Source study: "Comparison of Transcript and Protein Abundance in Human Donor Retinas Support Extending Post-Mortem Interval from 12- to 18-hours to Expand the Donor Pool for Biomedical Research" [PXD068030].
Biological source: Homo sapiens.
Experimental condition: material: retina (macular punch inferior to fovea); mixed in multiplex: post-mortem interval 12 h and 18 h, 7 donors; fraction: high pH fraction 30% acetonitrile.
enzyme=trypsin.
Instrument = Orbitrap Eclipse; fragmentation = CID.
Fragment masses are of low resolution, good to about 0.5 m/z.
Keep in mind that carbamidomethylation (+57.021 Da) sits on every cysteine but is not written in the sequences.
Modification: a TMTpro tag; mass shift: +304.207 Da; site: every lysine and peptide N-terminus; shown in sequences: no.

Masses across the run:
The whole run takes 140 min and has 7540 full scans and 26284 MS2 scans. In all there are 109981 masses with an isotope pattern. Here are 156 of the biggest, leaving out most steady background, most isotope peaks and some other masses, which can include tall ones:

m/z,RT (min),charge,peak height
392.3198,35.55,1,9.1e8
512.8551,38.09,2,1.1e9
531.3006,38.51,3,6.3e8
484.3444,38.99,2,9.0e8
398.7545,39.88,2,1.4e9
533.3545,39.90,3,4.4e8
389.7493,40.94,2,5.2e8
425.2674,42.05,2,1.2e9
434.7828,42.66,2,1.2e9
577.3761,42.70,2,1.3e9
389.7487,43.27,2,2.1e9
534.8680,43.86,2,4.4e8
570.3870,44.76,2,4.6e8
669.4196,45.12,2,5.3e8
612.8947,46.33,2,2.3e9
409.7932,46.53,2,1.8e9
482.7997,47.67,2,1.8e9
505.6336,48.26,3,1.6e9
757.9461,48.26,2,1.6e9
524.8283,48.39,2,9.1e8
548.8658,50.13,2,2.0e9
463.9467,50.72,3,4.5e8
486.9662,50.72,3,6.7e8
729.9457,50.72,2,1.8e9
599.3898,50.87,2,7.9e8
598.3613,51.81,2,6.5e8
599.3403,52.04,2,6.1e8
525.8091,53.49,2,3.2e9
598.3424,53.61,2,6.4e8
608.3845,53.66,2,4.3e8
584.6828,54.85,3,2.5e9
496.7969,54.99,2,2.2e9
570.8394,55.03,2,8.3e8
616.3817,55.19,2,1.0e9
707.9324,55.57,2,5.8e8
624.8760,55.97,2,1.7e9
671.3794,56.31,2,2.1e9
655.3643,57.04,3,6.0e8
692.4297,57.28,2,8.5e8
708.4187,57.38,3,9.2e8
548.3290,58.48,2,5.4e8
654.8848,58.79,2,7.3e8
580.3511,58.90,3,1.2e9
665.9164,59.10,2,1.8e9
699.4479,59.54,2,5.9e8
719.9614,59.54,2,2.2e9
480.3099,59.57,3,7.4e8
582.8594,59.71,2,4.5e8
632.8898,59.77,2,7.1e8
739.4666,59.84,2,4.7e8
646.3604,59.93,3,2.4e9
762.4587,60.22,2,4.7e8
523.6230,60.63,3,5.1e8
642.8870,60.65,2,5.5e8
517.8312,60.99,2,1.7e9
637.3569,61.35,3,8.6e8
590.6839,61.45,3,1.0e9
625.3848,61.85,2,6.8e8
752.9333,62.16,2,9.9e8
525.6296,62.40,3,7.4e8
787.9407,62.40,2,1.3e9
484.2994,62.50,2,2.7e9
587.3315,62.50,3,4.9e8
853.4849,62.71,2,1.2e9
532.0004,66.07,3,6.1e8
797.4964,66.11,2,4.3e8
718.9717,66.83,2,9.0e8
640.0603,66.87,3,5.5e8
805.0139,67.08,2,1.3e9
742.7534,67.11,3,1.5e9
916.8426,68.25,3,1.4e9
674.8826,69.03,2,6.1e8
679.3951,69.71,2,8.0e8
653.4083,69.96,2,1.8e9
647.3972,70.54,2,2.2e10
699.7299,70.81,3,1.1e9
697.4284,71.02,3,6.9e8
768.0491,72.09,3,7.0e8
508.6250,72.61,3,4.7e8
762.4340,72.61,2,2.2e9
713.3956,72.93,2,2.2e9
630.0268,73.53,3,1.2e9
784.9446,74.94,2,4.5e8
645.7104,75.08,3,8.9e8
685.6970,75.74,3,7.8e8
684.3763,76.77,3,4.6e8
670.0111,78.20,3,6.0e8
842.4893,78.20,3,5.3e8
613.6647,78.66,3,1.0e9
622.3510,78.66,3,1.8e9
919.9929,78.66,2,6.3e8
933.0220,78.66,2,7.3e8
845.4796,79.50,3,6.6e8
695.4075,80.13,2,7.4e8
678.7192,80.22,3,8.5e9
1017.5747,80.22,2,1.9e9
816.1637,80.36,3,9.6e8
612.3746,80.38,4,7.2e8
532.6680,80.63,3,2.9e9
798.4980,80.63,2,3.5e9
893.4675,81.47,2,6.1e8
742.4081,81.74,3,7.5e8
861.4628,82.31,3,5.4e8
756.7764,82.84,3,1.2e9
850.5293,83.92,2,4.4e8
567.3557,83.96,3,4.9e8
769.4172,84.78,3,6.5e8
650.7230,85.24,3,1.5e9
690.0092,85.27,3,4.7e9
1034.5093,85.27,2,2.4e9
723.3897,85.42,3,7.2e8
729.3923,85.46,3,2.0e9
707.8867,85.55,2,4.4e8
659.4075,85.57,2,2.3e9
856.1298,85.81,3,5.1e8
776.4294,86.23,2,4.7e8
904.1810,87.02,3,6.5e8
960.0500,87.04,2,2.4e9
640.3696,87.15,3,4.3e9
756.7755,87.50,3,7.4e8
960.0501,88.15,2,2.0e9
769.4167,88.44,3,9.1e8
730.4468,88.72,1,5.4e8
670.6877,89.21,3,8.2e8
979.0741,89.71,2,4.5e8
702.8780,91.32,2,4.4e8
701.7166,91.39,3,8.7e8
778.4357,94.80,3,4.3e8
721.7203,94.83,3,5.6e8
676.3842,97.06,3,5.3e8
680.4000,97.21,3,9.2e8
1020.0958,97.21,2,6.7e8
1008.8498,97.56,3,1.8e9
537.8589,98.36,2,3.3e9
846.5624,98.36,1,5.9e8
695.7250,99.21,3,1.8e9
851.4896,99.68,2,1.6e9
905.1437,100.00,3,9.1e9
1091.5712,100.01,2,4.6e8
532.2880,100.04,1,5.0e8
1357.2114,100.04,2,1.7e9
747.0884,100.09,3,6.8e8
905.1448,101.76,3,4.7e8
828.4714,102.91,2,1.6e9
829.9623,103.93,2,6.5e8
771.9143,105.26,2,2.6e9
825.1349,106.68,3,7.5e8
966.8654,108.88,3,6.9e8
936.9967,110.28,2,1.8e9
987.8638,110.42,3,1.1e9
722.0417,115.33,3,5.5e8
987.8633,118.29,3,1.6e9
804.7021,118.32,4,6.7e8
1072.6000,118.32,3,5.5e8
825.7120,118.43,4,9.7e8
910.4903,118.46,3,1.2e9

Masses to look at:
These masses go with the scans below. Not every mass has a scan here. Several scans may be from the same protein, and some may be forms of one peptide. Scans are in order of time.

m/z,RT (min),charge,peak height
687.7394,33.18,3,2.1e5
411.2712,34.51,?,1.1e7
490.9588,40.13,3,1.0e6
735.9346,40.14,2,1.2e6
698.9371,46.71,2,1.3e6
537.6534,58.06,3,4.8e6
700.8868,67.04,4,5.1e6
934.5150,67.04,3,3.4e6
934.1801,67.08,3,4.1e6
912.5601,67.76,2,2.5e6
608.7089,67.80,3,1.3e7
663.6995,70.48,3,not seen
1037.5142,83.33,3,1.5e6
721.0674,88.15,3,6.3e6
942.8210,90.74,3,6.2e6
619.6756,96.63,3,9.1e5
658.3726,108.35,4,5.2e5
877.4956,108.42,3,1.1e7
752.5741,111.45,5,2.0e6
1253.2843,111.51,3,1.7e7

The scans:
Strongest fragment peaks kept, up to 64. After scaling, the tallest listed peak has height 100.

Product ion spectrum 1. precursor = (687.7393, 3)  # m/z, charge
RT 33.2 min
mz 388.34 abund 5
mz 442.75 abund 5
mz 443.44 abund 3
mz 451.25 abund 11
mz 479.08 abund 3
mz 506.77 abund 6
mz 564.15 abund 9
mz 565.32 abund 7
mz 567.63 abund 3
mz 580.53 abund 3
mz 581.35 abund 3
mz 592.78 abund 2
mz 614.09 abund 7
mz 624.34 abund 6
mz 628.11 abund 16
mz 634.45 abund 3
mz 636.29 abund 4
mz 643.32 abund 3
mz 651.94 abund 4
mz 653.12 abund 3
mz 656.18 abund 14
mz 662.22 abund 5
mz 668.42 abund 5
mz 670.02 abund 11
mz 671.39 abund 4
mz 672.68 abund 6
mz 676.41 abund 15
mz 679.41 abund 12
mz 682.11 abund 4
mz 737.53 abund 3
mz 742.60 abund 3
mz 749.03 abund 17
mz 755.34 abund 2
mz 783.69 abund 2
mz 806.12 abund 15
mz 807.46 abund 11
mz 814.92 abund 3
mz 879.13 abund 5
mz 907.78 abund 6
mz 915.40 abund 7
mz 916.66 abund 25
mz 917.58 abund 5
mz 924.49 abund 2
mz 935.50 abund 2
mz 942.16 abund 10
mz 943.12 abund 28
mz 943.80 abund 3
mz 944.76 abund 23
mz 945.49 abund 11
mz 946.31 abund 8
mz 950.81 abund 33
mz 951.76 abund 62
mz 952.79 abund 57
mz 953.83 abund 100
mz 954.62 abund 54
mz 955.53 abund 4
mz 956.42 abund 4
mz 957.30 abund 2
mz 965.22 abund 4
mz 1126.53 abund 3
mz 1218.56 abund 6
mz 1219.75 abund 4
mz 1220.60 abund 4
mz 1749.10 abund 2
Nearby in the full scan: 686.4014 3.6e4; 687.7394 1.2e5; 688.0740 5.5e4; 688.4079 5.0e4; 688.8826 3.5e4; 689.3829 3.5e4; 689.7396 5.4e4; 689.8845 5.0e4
Best candidate: KFQNQQNNK (90%)
Assignments: 442.75: b2++, 451.25: y1+, 506.77: b3++, 564.15: b4++, 628.11: b5++, 679.41: y3+, 737.53: b1+, 749.03: b7++, 806.12: b8++, 807.46: y4+, 935.50: y5+, 1126.53: b4+

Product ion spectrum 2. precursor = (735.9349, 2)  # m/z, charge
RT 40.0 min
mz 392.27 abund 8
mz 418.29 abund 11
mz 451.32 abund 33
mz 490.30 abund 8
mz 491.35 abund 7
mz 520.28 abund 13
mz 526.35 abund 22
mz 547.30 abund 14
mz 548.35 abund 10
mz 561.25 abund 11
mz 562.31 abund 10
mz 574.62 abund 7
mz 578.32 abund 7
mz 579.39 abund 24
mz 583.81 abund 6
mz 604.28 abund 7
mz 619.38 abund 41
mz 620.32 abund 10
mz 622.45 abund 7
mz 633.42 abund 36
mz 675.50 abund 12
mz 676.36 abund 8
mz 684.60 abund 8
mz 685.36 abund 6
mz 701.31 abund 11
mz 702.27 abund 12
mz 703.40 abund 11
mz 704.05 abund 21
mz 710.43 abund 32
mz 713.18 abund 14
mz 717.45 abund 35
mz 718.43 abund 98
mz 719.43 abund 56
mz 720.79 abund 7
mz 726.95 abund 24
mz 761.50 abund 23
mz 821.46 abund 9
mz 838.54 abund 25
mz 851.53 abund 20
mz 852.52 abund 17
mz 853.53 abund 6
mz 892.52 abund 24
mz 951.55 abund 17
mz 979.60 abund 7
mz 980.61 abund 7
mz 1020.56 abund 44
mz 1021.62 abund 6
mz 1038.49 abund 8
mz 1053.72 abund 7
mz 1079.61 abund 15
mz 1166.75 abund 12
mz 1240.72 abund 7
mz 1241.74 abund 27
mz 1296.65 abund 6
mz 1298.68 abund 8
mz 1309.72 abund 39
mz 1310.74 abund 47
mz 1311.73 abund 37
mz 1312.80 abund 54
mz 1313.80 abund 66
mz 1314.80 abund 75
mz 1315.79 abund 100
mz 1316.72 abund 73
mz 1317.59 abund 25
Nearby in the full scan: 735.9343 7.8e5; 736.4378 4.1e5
Best candidate: SQLQMQK (99%)
Assignments: 392.27: b1+, 451.32: y1+, 520.28: b2+, 579.39: y2+, 633.42: b3+, 710.43: y3+, 726.95: precursor-H2O++, 761.50: b4+, 821.46: y4-NH3+, 838.54: y4+, 892.52: b5+, 951.55: y5+, 1020.56: b6+, 1021.62: b6+ iso1, 1079.61: y6+

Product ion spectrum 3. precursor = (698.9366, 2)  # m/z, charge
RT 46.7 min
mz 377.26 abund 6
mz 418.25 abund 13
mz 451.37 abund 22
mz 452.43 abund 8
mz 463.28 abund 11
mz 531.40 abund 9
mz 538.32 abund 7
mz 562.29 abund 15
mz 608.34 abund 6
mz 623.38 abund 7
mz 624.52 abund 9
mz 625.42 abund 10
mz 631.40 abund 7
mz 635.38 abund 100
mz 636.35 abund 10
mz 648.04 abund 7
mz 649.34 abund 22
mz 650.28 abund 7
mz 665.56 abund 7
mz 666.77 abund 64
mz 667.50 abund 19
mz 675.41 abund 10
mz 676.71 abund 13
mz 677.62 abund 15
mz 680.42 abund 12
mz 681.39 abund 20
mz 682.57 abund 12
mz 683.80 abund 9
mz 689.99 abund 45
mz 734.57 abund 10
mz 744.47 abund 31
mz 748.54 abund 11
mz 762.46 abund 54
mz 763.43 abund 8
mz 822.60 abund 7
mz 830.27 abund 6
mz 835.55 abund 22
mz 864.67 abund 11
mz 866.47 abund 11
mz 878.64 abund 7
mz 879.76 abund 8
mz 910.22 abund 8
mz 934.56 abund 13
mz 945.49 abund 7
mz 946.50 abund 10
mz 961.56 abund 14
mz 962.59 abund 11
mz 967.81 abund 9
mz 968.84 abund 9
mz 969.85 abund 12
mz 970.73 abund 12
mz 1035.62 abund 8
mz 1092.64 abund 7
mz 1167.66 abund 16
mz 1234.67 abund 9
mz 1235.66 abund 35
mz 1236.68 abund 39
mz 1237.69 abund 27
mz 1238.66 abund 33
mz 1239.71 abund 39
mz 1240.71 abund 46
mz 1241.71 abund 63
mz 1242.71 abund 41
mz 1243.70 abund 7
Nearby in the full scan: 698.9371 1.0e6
Best candidate: GTVSLPSK (99%)
Assignments: 418.25: y5++, 451.37: y1+, 452.43: y1+ iso1, 463.28: b2+, 538.32: y2+, 562.29: b3+, 631.40: b4-H2O+, 635.38: y3+, 636.35: y3+ iso1, 649.34: b4+, 650.28: b4+ iso1, 689.99: precursor-H2O++, 744.47: b5-H2O+, 748.54: y4+, 762.46: b5+, 763.43: b5+ iso1, 835.55: y5+, 934.56: y6+, 946.50: b7+, 1035.62: y7+

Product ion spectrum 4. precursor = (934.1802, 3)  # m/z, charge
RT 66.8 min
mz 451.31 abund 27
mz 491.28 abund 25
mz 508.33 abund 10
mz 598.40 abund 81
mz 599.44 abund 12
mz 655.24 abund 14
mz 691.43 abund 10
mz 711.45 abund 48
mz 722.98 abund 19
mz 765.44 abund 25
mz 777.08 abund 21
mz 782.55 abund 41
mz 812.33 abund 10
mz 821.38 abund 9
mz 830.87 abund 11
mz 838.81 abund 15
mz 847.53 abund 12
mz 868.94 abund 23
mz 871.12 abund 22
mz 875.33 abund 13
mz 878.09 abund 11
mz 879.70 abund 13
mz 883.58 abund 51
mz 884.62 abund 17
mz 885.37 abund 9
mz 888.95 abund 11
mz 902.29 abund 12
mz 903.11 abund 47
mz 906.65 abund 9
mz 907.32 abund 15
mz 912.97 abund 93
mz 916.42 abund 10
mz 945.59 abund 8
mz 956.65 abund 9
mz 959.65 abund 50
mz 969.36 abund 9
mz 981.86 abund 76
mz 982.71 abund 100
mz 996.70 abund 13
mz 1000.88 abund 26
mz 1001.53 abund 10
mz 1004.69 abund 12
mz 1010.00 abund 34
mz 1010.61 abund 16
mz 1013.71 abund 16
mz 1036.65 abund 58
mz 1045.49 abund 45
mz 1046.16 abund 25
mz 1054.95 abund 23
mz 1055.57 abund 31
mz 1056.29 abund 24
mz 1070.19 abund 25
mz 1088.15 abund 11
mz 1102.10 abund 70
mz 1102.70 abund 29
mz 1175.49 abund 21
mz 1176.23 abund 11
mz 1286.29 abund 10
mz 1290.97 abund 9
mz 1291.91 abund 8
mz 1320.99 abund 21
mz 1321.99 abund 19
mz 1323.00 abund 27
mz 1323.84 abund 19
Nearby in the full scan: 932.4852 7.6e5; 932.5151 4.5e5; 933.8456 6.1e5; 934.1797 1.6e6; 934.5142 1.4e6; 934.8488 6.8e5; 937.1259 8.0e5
Best candidate: EKDGSSSTEM(ox)QLTAIFK (99%)
Assignments: 451.31: y1+, 491.28: b3++, 598.40: y2+, 599.44: y2+ iso1, 711.45: y3+, 782.55: y4+, 838.81: y12++ or b10++, 883.58: y5+, 884.62: y5+ iso1, 903.11: b11++, 959.65: b12++, 996.70: y6+, 1010.00: b13++, 1036.65: b14-H2O++, 1045.49: b14++, 1102.10: b15++

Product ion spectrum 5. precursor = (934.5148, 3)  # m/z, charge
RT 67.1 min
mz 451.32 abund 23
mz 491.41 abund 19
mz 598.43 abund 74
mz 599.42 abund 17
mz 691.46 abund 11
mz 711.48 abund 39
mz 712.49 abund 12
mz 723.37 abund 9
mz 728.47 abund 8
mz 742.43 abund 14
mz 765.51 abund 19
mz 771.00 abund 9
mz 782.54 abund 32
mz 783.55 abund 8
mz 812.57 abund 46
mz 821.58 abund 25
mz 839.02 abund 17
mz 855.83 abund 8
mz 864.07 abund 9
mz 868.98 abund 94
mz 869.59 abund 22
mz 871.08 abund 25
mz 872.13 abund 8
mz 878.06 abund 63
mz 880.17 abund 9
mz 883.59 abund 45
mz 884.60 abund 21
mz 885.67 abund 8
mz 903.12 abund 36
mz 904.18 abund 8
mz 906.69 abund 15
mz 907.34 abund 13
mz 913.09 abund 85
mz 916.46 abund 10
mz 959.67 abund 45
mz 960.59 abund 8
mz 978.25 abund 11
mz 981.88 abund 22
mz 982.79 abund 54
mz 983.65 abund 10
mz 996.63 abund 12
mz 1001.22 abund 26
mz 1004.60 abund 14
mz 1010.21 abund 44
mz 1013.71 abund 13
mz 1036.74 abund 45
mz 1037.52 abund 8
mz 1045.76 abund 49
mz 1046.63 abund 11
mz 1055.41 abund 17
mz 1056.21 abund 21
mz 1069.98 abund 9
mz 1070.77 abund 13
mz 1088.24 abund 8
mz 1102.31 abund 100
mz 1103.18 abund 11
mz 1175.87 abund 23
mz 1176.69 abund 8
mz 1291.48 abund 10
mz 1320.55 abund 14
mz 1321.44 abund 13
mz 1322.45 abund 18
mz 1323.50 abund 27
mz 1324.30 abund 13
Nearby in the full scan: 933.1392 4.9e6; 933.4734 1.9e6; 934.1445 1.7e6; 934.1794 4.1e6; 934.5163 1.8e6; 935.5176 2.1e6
Best candidate: EKDGSSSTEM(ox)QLTAIFK selected as M+1 (99%)
Assignments: 451.32: y1+, 491.41: b3++, 598.43: y2+, 599.42: y2+ iso1, 711.48: y3+, 712.49: y3+ iso1, 765.51: b9++ or y4-NH3+, 782.54: y4+, 783.55: y4+ iso1, 883.59: y5+, 884.60: y5+ iso1, 903.12: b11++, 959.67: b12++, 996.63: y6+, 1001.22: b13-H2O++, 1010.21: b13++, 1036.74: b14-H2O++, 1045.76: b14++, 1102.31: b15++, 1175.87: b16++

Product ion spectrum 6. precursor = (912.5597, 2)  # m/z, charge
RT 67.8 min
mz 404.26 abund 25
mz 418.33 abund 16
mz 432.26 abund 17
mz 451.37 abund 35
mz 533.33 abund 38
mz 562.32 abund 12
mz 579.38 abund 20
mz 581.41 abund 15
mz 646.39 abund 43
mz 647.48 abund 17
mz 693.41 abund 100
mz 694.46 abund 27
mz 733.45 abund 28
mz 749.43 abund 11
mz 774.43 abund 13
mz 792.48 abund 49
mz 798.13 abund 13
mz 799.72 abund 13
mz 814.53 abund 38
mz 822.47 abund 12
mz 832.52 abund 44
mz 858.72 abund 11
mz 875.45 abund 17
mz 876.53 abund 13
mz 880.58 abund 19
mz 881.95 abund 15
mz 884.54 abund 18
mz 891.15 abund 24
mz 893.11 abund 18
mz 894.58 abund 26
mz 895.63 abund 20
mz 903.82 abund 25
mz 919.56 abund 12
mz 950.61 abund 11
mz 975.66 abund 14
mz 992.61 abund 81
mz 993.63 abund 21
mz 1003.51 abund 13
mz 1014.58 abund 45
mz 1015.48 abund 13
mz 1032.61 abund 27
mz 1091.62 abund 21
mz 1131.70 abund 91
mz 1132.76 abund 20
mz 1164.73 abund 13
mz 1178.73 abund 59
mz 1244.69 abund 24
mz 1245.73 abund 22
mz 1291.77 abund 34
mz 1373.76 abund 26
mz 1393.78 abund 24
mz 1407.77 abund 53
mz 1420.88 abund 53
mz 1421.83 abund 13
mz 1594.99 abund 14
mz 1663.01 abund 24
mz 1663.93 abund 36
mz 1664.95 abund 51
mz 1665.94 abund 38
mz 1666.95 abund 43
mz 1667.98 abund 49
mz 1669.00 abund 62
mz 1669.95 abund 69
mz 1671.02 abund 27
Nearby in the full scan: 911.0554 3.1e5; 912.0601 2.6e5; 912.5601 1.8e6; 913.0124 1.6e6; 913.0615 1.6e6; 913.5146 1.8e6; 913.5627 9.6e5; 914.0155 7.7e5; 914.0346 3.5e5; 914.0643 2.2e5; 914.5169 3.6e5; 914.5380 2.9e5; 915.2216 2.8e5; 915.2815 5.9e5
Best candidate: VELSVSLVNQK (99%)
Assignments: 404.26: b1+, 451.37: y1+, 533.33: b2+, 562.32: y2-NH3+, 579.38: y2+, 646.39: b3+, 647.48: b3+ iso1, 693.41: y3+, 694.46: y3+ iso1, 733.45: b4+, 774.43: y4-H2O+, 792.48: y4+, 814.53: b5-H2O+, 832.52: b5+, 903.82: precursor-H2O++, 919.56: b6+, 975.66: y6-NH3+, 992.61: y6+, 993.63: y6+ iso1, 1014.58: b7-H2O+, 1015.48: b7-H2O+ iso1, 1032.61: b7+, 1091.62: y7+, 1131.70: b8+, 1132.76: b8+ iso1, 1178.73: y8+, 1291.77: y9+, 1373.76: b10+, 1420.88: y10+, 1421.83: y10+ iso1

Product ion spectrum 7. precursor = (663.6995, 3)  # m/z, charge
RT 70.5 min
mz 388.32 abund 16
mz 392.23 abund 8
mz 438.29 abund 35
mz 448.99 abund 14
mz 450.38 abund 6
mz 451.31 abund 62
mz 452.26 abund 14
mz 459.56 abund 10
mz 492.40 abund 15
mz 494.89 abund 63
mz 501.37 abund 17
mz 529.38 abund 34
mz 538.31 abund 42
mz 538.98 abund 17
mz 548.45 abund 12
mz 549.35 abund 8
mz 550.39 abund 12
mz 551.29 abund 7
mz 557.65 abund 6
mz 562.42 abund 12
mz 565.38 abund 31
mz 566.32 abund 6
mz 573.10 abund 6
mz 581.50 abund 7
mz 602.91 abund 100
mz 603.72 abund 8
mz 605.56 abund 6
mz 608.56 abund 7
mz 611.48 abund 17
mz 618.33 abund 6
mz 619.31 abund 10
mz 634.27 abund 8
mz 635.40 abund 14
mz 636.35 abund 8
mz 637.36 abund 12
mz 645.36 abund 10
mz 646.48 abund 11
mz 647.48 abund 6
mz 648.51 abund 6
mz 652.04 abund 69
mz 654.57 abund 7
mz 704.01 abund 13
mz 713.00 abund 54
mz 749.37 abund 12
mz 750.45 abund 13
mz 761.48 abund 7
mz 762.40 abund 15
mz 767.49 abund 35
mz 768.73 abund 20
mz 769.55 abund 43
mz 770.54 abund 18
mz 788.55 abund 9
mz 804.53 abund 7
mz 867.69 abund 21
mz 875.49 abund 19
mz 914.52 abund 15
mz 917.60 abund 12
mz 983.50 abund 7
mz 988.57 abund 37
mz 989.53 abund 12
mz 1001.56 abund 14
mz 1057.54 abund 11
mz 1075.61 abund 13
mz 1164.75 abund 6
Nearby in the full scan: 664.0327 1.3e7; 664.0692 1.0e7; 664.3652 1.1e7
Best candidate: SPASDLLSFDSNK (99%)
Assignments: 392.23: b1+, 438.29: b6++, 451.31: y1+, 452.26: y1+ iso1, 492.40: y6-H2O++, 494.89: b7++, 501.37: y6++, 529.38: b8-H2O++, 538.31: b8++, 565.38: y2+, 566.32: y2+ iso1, 602.91: b9-H2O++, 635.40: y3-NH3+, 704.01: b11-H2O++, 713.00: b11++, 750.45: y4-NH3+, 762.40: b5+, 767.49: y4+, 875.49: b6+, 914.52: y5+, 983.50: y6-H2O+, 988.57: b7+, 989.53: b7+ iso1, 1001.56: y6+, 1075.61: b8+

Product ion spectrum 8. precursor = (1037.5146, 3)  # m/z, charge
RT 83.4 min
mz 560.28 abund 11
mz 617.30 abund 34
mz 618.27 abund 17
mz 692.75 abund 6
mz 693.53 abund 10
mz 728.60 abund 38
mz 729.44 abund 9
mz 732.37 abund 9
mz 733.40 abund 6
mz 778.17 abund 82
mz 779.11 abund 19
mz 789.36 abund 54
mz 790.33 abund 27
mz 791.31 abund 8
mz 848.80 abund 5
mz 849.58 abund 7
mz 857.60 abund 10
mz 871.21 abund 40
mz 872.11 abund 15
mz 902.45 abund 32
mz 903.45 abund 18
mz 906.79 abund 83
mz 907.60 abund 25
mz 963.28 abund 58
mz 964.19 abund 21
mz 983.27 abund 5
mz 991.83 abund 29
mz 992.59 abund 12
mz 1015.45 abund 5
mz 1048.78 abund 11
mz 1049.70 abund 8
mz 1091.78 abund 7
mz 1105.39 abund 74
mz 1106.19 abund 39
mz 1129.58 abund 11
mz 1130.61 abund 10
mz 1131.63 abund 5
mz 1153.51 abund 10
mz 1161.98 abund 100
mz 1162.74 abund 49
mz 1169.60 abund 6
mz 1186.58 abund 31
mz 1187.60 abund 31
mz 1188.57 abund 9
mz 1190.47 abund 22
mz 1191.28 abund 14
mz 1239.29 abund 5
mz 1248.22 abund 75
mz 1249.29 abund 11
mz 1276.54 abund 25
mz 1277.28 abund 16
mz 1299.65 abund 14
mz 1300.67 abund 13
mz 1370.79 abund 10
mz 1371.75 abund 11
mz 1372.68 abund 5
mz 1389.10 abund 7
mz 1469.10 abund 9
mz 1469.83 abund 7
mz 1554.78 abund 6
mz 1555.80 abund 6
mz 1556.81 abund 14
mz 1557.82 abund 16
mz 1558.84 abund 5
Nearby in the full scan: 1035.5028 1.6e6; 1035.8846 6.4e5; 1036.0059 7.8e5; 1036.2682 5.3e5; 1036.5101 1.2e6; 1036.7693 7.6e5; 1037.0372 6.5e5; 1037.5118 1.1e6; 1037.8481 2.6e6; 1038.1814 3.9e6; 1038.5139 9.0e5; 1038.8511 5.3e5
Best candidate: SPHQNVCEQAVWALGNIIGDGPQCR (99%)
Assignments: 560.28: y4+, 617.30: y5+, 618.27: y5+ iso1, 692.75: b9++, 728.60: b10++, 732.37: y6+, 778.17: b11++, 789.36: y7+, 790.33: y7+ iso1, 871.21: b12++, 902.45: y8+, 903.45: y8+ iso1, 906.79: b13++, 963.28: b14++, 991.83: b15++, 1015.45: y9+, 1048.78: b16++, 1105.39: b17++, 1129.58: y10+, 1161.98: b18++, 1169.60: y11-NH3+, 1186.58: y11+, 1190.47: b19++, 1276.54: b21++, 1299.65: y12+, 1300.67: y12+ iso1, 1370.79: y13+, 1389.10: b23++, 1469.10: b24++, 1554.78: b11+, 1555.80: b11+ iso1, 1556.81: y14+, 1557.82: y14+ iso1

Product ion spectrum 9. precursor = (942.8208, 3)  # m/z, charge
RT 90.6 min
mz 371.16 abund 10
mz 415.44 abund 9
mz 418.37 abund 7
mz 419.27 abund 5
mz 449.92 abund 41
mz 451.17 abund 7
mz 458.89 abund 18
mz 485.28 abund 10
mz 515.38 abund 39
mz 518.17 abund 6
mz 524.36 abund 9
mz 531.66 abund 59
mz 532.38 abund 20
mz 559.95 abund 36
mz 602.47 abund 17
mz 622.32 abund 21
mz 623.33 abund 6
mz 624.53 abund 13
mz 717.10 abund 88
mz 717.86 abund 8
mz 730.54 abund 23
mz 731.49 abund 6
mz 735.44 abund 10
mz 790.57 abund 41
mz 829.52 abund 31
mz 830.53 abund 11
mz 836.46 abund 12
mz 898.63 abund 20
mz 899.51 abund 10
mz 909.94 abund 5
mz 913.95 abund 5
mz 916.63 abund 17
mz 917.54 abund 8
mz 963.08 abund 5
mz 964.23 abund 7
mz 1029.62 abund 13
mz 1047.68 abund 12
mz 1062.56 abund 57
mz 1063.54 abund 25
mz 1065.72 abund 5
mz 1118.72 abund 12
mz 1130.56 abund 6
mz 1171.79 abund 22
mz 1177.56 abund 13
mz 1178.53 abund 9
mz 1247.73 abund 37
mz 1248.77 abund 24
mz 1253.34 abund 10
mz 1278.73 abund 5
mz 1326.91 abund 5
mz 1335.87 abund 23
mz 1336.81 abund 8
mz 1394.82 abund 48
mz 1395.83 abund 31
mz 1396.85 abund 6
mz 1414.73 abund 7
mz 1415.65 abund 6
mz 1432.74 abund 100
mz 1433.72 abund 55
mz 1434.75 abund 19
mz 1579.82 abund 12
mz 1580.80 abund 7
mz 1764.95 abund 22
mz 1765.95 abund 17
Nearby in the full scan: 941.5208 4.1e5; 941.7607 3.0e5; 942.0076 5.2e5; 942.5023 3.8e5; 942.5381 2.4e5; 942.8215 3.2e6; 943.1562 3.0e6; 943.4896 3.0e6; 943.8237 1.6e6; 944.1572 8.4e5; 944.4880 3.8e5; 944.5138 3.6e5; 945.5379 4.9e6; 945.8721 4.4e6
Best candidate: LLAQVSMAEFPGTDPETLHYFR (99%)
Assignments: 415.44: b5++, 418.37: b1+, 458.89: b6++, 485.28: y3+, 524.36: b7++, 559.95: b8++, 602.47: b3+, 622.32: y4+, 623.33: y4+ iso1, 624.53: b9++, 717.10: y12++, 730.54: b4+, 731.49: b4+ iso1, 735.44: y5+, 790.57: y13++, 829.52: b5+, 830.53: b5+ iso1, 836.46: y6+, 898.63: b6-H2O+, 899.51: b6-H2O+ iso1, 916.63: b6+, 917.54: b6+ iso1, 1029.62: b7-H2O+, 1047.68: b7+, 1062.56: y8+, 1063.54: y8+ iso1, 1118.72: b8+, 1171.79: b19++, 1177.56: y9+, 1178.53: y9+ iso1, 1247.73: b9+, 1248.77: b9+ iso1, 1253.34: b20++, 1278.73: y10+, 1326.91: b21++, 1394.82: b10+, 1395.83: b10+ iso1, 1414.73: y12-H2O+, 1415.65: y12-H2O+ iso1, 1432.74: y12+, 1433.72: y12+ iso1, 1579.82: y13+, 1580.80: y13+ iso1, 1764.95: b14+, 1765.95: b14+ iso1

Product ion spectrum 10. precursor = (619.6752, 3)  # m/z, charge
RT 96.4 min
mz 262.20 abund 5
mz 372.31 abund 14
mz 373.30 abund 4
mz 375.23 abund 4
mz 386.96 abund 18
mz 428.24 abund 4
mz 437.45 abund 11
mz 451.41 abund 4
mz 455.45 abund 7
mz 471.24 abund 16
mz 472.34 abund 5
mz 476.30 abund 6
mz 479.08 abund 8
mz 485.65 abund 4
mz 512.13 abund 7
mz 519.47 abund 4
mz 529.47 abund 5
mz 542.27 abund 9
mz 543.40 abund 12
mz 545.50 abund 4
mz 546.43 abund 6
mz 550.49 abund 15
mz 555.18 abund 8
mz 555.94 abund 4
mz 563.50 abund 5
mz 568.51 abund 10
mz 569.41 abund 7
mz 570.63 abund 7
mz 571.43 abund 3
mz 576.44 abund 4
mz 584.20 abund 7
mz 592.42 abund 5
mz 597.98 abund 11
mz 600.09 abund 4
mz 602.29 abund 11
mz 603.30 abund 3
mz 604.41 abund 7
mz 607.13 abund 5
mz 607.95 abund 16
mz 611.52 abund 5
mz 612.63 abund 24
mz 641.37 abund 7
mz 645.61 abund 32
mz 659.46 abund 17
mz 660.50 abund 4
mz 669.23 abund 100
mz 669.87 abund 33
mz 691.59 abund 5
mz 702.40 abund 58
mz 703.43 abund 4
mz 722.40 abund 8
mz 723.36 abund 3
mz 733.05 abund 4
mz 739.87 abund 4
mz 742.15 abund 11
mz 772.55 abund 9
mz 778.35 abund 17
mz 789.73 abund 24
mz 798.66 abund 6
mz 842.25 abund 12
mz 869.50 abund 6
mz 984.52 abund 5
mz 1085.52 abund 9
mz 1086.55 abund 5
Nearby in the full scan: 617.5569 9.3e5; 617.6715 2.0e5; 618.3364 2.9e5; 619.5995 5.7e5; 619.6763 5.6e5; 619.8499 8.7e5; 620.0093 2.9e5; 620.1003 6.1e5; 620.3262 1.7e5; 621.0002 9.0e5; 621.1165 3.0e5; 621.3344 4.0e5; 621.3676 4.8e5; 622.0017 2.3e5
Best candidate: LQIITDFDMTLSR (90%)
Assignments: 262.20: y2+, 375.23: y3+, 386.96: b4++, 437.45: b5++, 476.30: y4+, 543.40: y9++, 546.43: b2+, 568.51: b7++, 659.46: b3+, 660.50: b3+ iso1, 722.40: y6+, 723.36: y6+ iso1, 742.15: b10++, 772.55: b4+, 789.73: b11-H2O++, 798.66: b11++, 842.25: b12++, 869.50: y7+, 984.52: y8+, 1085.52: y9+, 1086.55: y9+ iso1

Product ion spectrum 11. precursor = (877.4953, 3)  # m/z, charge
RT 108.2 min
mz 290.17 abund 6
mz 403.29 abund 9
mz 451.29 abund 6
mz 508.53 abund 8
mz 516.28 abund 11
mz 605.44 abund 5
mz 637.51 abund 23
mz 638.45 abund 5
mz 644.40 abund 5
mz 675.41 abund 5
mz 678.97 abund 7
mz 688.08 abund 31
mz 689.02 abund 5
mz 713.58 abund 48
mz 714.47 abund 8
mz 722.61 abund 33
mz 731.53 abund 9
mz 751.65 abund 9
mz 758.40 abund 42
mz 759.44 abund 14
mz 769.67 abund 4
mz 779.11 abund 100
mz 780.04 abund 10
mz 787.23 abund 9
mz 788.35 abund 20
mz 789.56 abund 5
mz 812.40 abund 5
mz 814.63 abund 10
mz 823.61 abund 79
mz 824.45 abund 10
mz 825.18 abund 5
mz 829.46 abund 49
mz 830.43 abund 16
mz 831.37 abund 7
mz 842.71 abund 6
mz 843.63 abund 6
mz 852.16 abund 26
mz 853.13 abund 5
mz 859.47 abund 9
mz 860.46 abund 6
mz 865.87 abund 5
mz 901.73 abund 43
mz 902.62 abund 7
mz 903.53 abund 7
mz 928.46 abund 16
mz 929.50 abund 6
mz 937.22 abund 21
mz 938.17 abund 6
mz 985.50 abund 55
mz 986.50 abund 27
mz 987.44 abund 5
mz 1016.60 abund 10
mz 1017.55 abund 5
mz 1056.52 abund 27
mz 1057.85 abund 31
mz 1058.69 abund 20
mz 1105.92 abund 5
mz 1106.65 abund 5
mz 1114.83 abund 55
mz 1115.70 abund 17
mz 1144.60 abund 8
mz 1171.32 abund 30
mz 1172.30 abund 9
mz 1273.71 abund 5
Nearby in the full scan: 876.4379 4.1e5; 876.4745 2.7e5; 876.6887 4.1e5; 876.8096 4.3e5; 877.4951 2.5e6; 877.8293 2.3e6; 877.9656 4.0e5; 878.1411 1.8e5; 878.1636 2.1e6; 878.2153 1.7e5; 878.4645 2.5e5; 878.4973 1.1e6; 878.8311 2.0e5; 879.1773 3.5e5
Best candidate: GTVLLDLQETSLAGVANQLLDR (99%)
Assignments: 290.17: y2+, 403.29: y3+, 516.28: y4+, 637.51: b9++, 644.40: y5+, 675.41: b4+, 688.08: b10++, 722.61: b11-H2O++, 731.53: b11++, 758.40: y6+, 759.44: y6+ iso1, 779.11: b12-H2O++, 788.35: b5+ or b12++, 812.40: y7-NH3+, 814.63: b13-H2O++, 823.61: b13++, 829.46: y7+, 830.43: y7+ iso1, 852.16: b14++, 901.73: b15++, 903.53: b6+, 928.46: y8+, 929.50: y8+ iso1, 937.22: b16++, 985.50: y9+, 986.50: y9+ iso1, 1016.60: b7+, 1017.55: b7+ iso1, 1056.52: y10+, 1057.85: b18++, 1114.83: b19++, 1144.60: b8+, 1171.32: b20++, 1273.71: b9+

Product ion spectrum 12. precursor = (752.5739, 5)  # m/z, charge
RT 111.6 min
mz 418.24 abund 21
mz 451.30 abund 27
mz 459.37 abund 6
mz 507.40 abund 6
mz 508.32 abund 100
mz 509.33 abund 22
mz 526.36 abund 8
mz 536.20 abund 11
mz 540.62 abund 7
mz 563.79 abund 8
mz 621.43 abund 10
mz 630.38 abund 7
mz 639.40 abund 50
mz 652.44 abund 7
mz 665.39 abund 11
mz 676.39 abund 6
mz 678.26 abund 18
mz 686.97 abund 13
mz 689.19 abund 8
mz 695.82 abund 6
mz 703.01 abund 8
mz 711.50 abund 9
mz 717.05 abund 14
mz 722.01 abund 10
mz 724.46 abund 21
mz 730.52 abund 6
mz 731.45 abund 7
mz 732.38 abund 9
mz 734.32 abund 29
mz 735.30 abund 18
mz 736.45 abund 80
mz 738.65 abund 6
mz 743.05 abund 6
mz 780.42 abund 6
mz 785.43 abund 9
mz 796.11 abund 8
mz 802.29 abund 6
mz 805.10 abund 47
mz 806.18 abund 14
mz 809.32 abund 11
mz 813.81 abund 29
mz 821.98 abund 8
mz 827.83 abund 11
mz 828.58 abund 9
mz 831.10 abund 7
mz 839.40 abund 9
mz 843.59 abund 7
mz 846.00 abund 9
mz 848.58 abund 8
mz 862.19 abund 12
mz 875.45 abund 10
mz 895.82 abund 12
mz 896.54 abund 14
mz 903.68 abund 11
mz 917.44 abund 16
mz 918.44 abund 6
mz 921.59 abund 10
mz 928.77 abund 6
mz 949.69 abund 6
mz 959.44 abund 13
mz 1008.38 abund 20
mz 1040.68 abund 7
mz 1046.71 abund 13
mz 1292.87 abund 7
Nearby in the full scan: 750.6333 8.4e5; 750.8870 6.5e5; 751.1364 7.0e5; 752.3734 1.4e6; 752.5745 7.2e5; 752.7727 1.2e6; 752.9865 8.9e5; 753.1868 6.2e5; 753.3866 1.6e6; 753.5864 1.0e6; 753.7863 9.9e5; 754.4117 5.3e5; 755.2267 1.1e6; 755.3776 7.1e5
Best candidate: IPDTGEYQDWVSICQQETFCLFDIGK selected as M+1 (85%); another sequence or form (15%)
Assignments: 418.24: b1+, 451.30: y1+, 508.32: y2+, 509.33: y2+ iso1, 621.43: y3+, 630.38: b3+, 652.44: y8++, 703.01: y9++, 731.45: b4+, 736.45: y4+, 805.10: b11++, 917.44: b6+, 918.44: b6+ iso1

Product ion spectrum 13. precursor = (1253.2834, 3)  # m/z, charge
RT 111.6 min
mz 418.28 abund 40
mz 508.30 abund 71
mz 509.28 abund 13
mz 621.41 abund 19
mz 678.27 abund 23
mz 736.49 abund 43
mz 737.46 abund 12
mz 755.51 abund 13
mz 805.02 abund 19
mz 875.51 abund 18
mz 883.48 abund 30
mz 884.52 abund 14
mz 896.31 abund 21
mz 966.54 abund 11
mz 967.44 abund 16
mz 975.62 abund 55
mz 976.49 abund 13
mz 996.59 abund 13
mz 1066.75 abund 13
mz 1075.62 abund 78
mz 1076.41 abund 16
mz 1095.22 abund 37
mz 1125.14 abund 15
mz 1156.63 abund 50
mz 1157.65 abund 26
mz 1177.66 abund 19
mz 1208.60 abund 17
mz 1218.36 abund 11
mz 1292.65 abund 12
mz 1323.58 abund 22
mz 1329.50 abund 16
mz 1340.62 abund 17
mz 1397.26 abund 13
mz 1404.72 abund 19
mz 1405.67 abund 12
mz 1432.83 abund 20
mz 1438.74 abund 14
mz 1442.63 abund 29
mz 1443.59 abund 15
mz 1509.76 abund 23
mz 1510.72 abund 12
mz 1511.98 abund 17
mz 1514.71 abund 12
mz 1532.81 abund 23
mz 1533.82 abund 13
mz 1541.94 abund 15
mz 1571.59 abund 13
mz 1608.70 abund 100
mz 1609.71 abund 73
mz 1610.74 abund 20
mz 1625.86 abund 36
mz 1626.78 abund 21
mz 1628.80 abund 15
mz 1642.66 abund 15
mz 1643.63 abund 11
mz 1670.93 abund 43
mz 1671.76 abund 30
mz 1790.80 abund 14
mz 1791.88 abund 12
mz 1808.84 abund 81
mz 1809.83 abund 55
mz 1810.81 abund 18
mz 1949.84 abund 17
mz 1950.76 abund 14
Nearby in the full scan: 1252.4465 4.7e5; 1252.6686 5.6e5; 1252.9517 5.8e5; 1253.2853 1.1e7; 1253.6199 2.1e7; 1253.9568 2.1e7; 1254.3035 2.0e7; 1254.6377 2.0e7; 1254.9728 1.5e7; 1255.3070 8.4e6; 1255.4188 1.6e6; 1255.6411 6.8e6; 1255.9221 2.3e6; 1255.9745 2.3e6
Best candidate: IPDTGEYQDWVSICQQETFCLFDIGK (99%)
Assignments: 418.28: b1+, 508.30: y2+, 509.28: y2+ iso1, 621.41: y3+, 736.49: y4+, 737.46: y4+ iso1, 755.51: b10++, 805.02: b11++, 883.48: y5+, 884.52: y5+ iso1, 966.54: y13-H2O++, 975.62: y13++, 996.59: y6+, 1075.62: y15++, 1125.14: y16++, 1156.63: y7+, 1157.65: y7+ iso1, 1177.66: b17++, 1208.60: b8+, 1218.36: y17++, 1292.65: b19-H2O++, 1323.58: b9+, 1404.72: y9+, 1405.67: y9+ iso1, 1509.76: b10+, 1510.72: b10+ iso1, 1511.98: b22++, 1514.71: y22++, 1608.70: b11+, 1609.71: b11+ iso1, 1625.86: b24++, 1670.93: y25++, 1808.84: b13+, 1809.83: b13+ iso1, 1949.84: y13+, 1950.76: y13+ iso1

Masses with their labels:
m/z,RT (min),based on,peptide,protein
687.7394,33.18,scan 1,KFQNQQNNK,IMPG1
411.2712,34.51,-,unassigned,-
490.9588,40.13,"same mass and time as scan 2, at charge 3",SQLQMQK,IMPG1
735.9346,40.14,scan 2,SQLQMQK,IMPG1
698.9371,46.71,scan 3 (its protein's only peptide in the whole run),GTVSLPSK,COX15 (rests on one peptide)
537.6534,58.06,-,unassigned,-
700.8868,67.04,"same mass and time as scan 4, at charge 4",EKDGSSSTEM(ox)QLTAIFK,IMPG1
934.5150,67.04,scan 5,EKDGSSSTEM(ox)QLTAIFK selected as M+1,IMPG1
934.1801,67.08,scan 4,EKDGSSSTEM(ox)QLTAIFK,IMPG1
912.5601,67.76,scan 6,VELSVSLVNQK,IMPG1
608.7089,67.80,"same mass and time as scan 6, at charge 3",VELSVSLVNQK,IMPG1
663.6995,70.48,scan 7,SPASDLLSFDSNK,IMPG1
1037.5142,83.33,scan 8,SPHQNVCEQAVWALGNIIGDGPQCR,KPNA3 (or a close relative)
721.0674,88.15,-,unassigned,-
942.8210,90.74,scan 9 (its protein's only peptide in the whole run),LLAQVSMAEFPGTDPETLHYFR,RDH8 (rests on one peptide)
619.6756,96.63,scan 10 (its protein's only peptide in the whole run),LQIITDFDMTLSR,NT5C3A (rests on one peptide)
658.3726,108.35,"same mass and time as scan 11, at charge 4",GTVLLDLQETSLAGVANQLLDR,SLC4A1
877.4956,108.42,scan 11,GTVLLDLQETSLAGVANQLLDR,SLC4A1
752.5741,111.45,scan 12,IPDTGEYQDWVSICQQETFCLFDIGK selected as M+1,IMPG1
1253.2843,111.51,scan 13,IPDTGEYQDWVSICQQETFCLFDIGK,IMPG1

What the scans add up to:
- Scans 1, 2, 4, 5, 6, 7, 12 and 13: 6 peptides of Interphotoreceptor matrix proteoglycan 1 (IMPG1, Q17R60). These scans cover residues 117-142, 236-246, 266-272, 293-309, 317-329 and 764-772 of its 797 residues.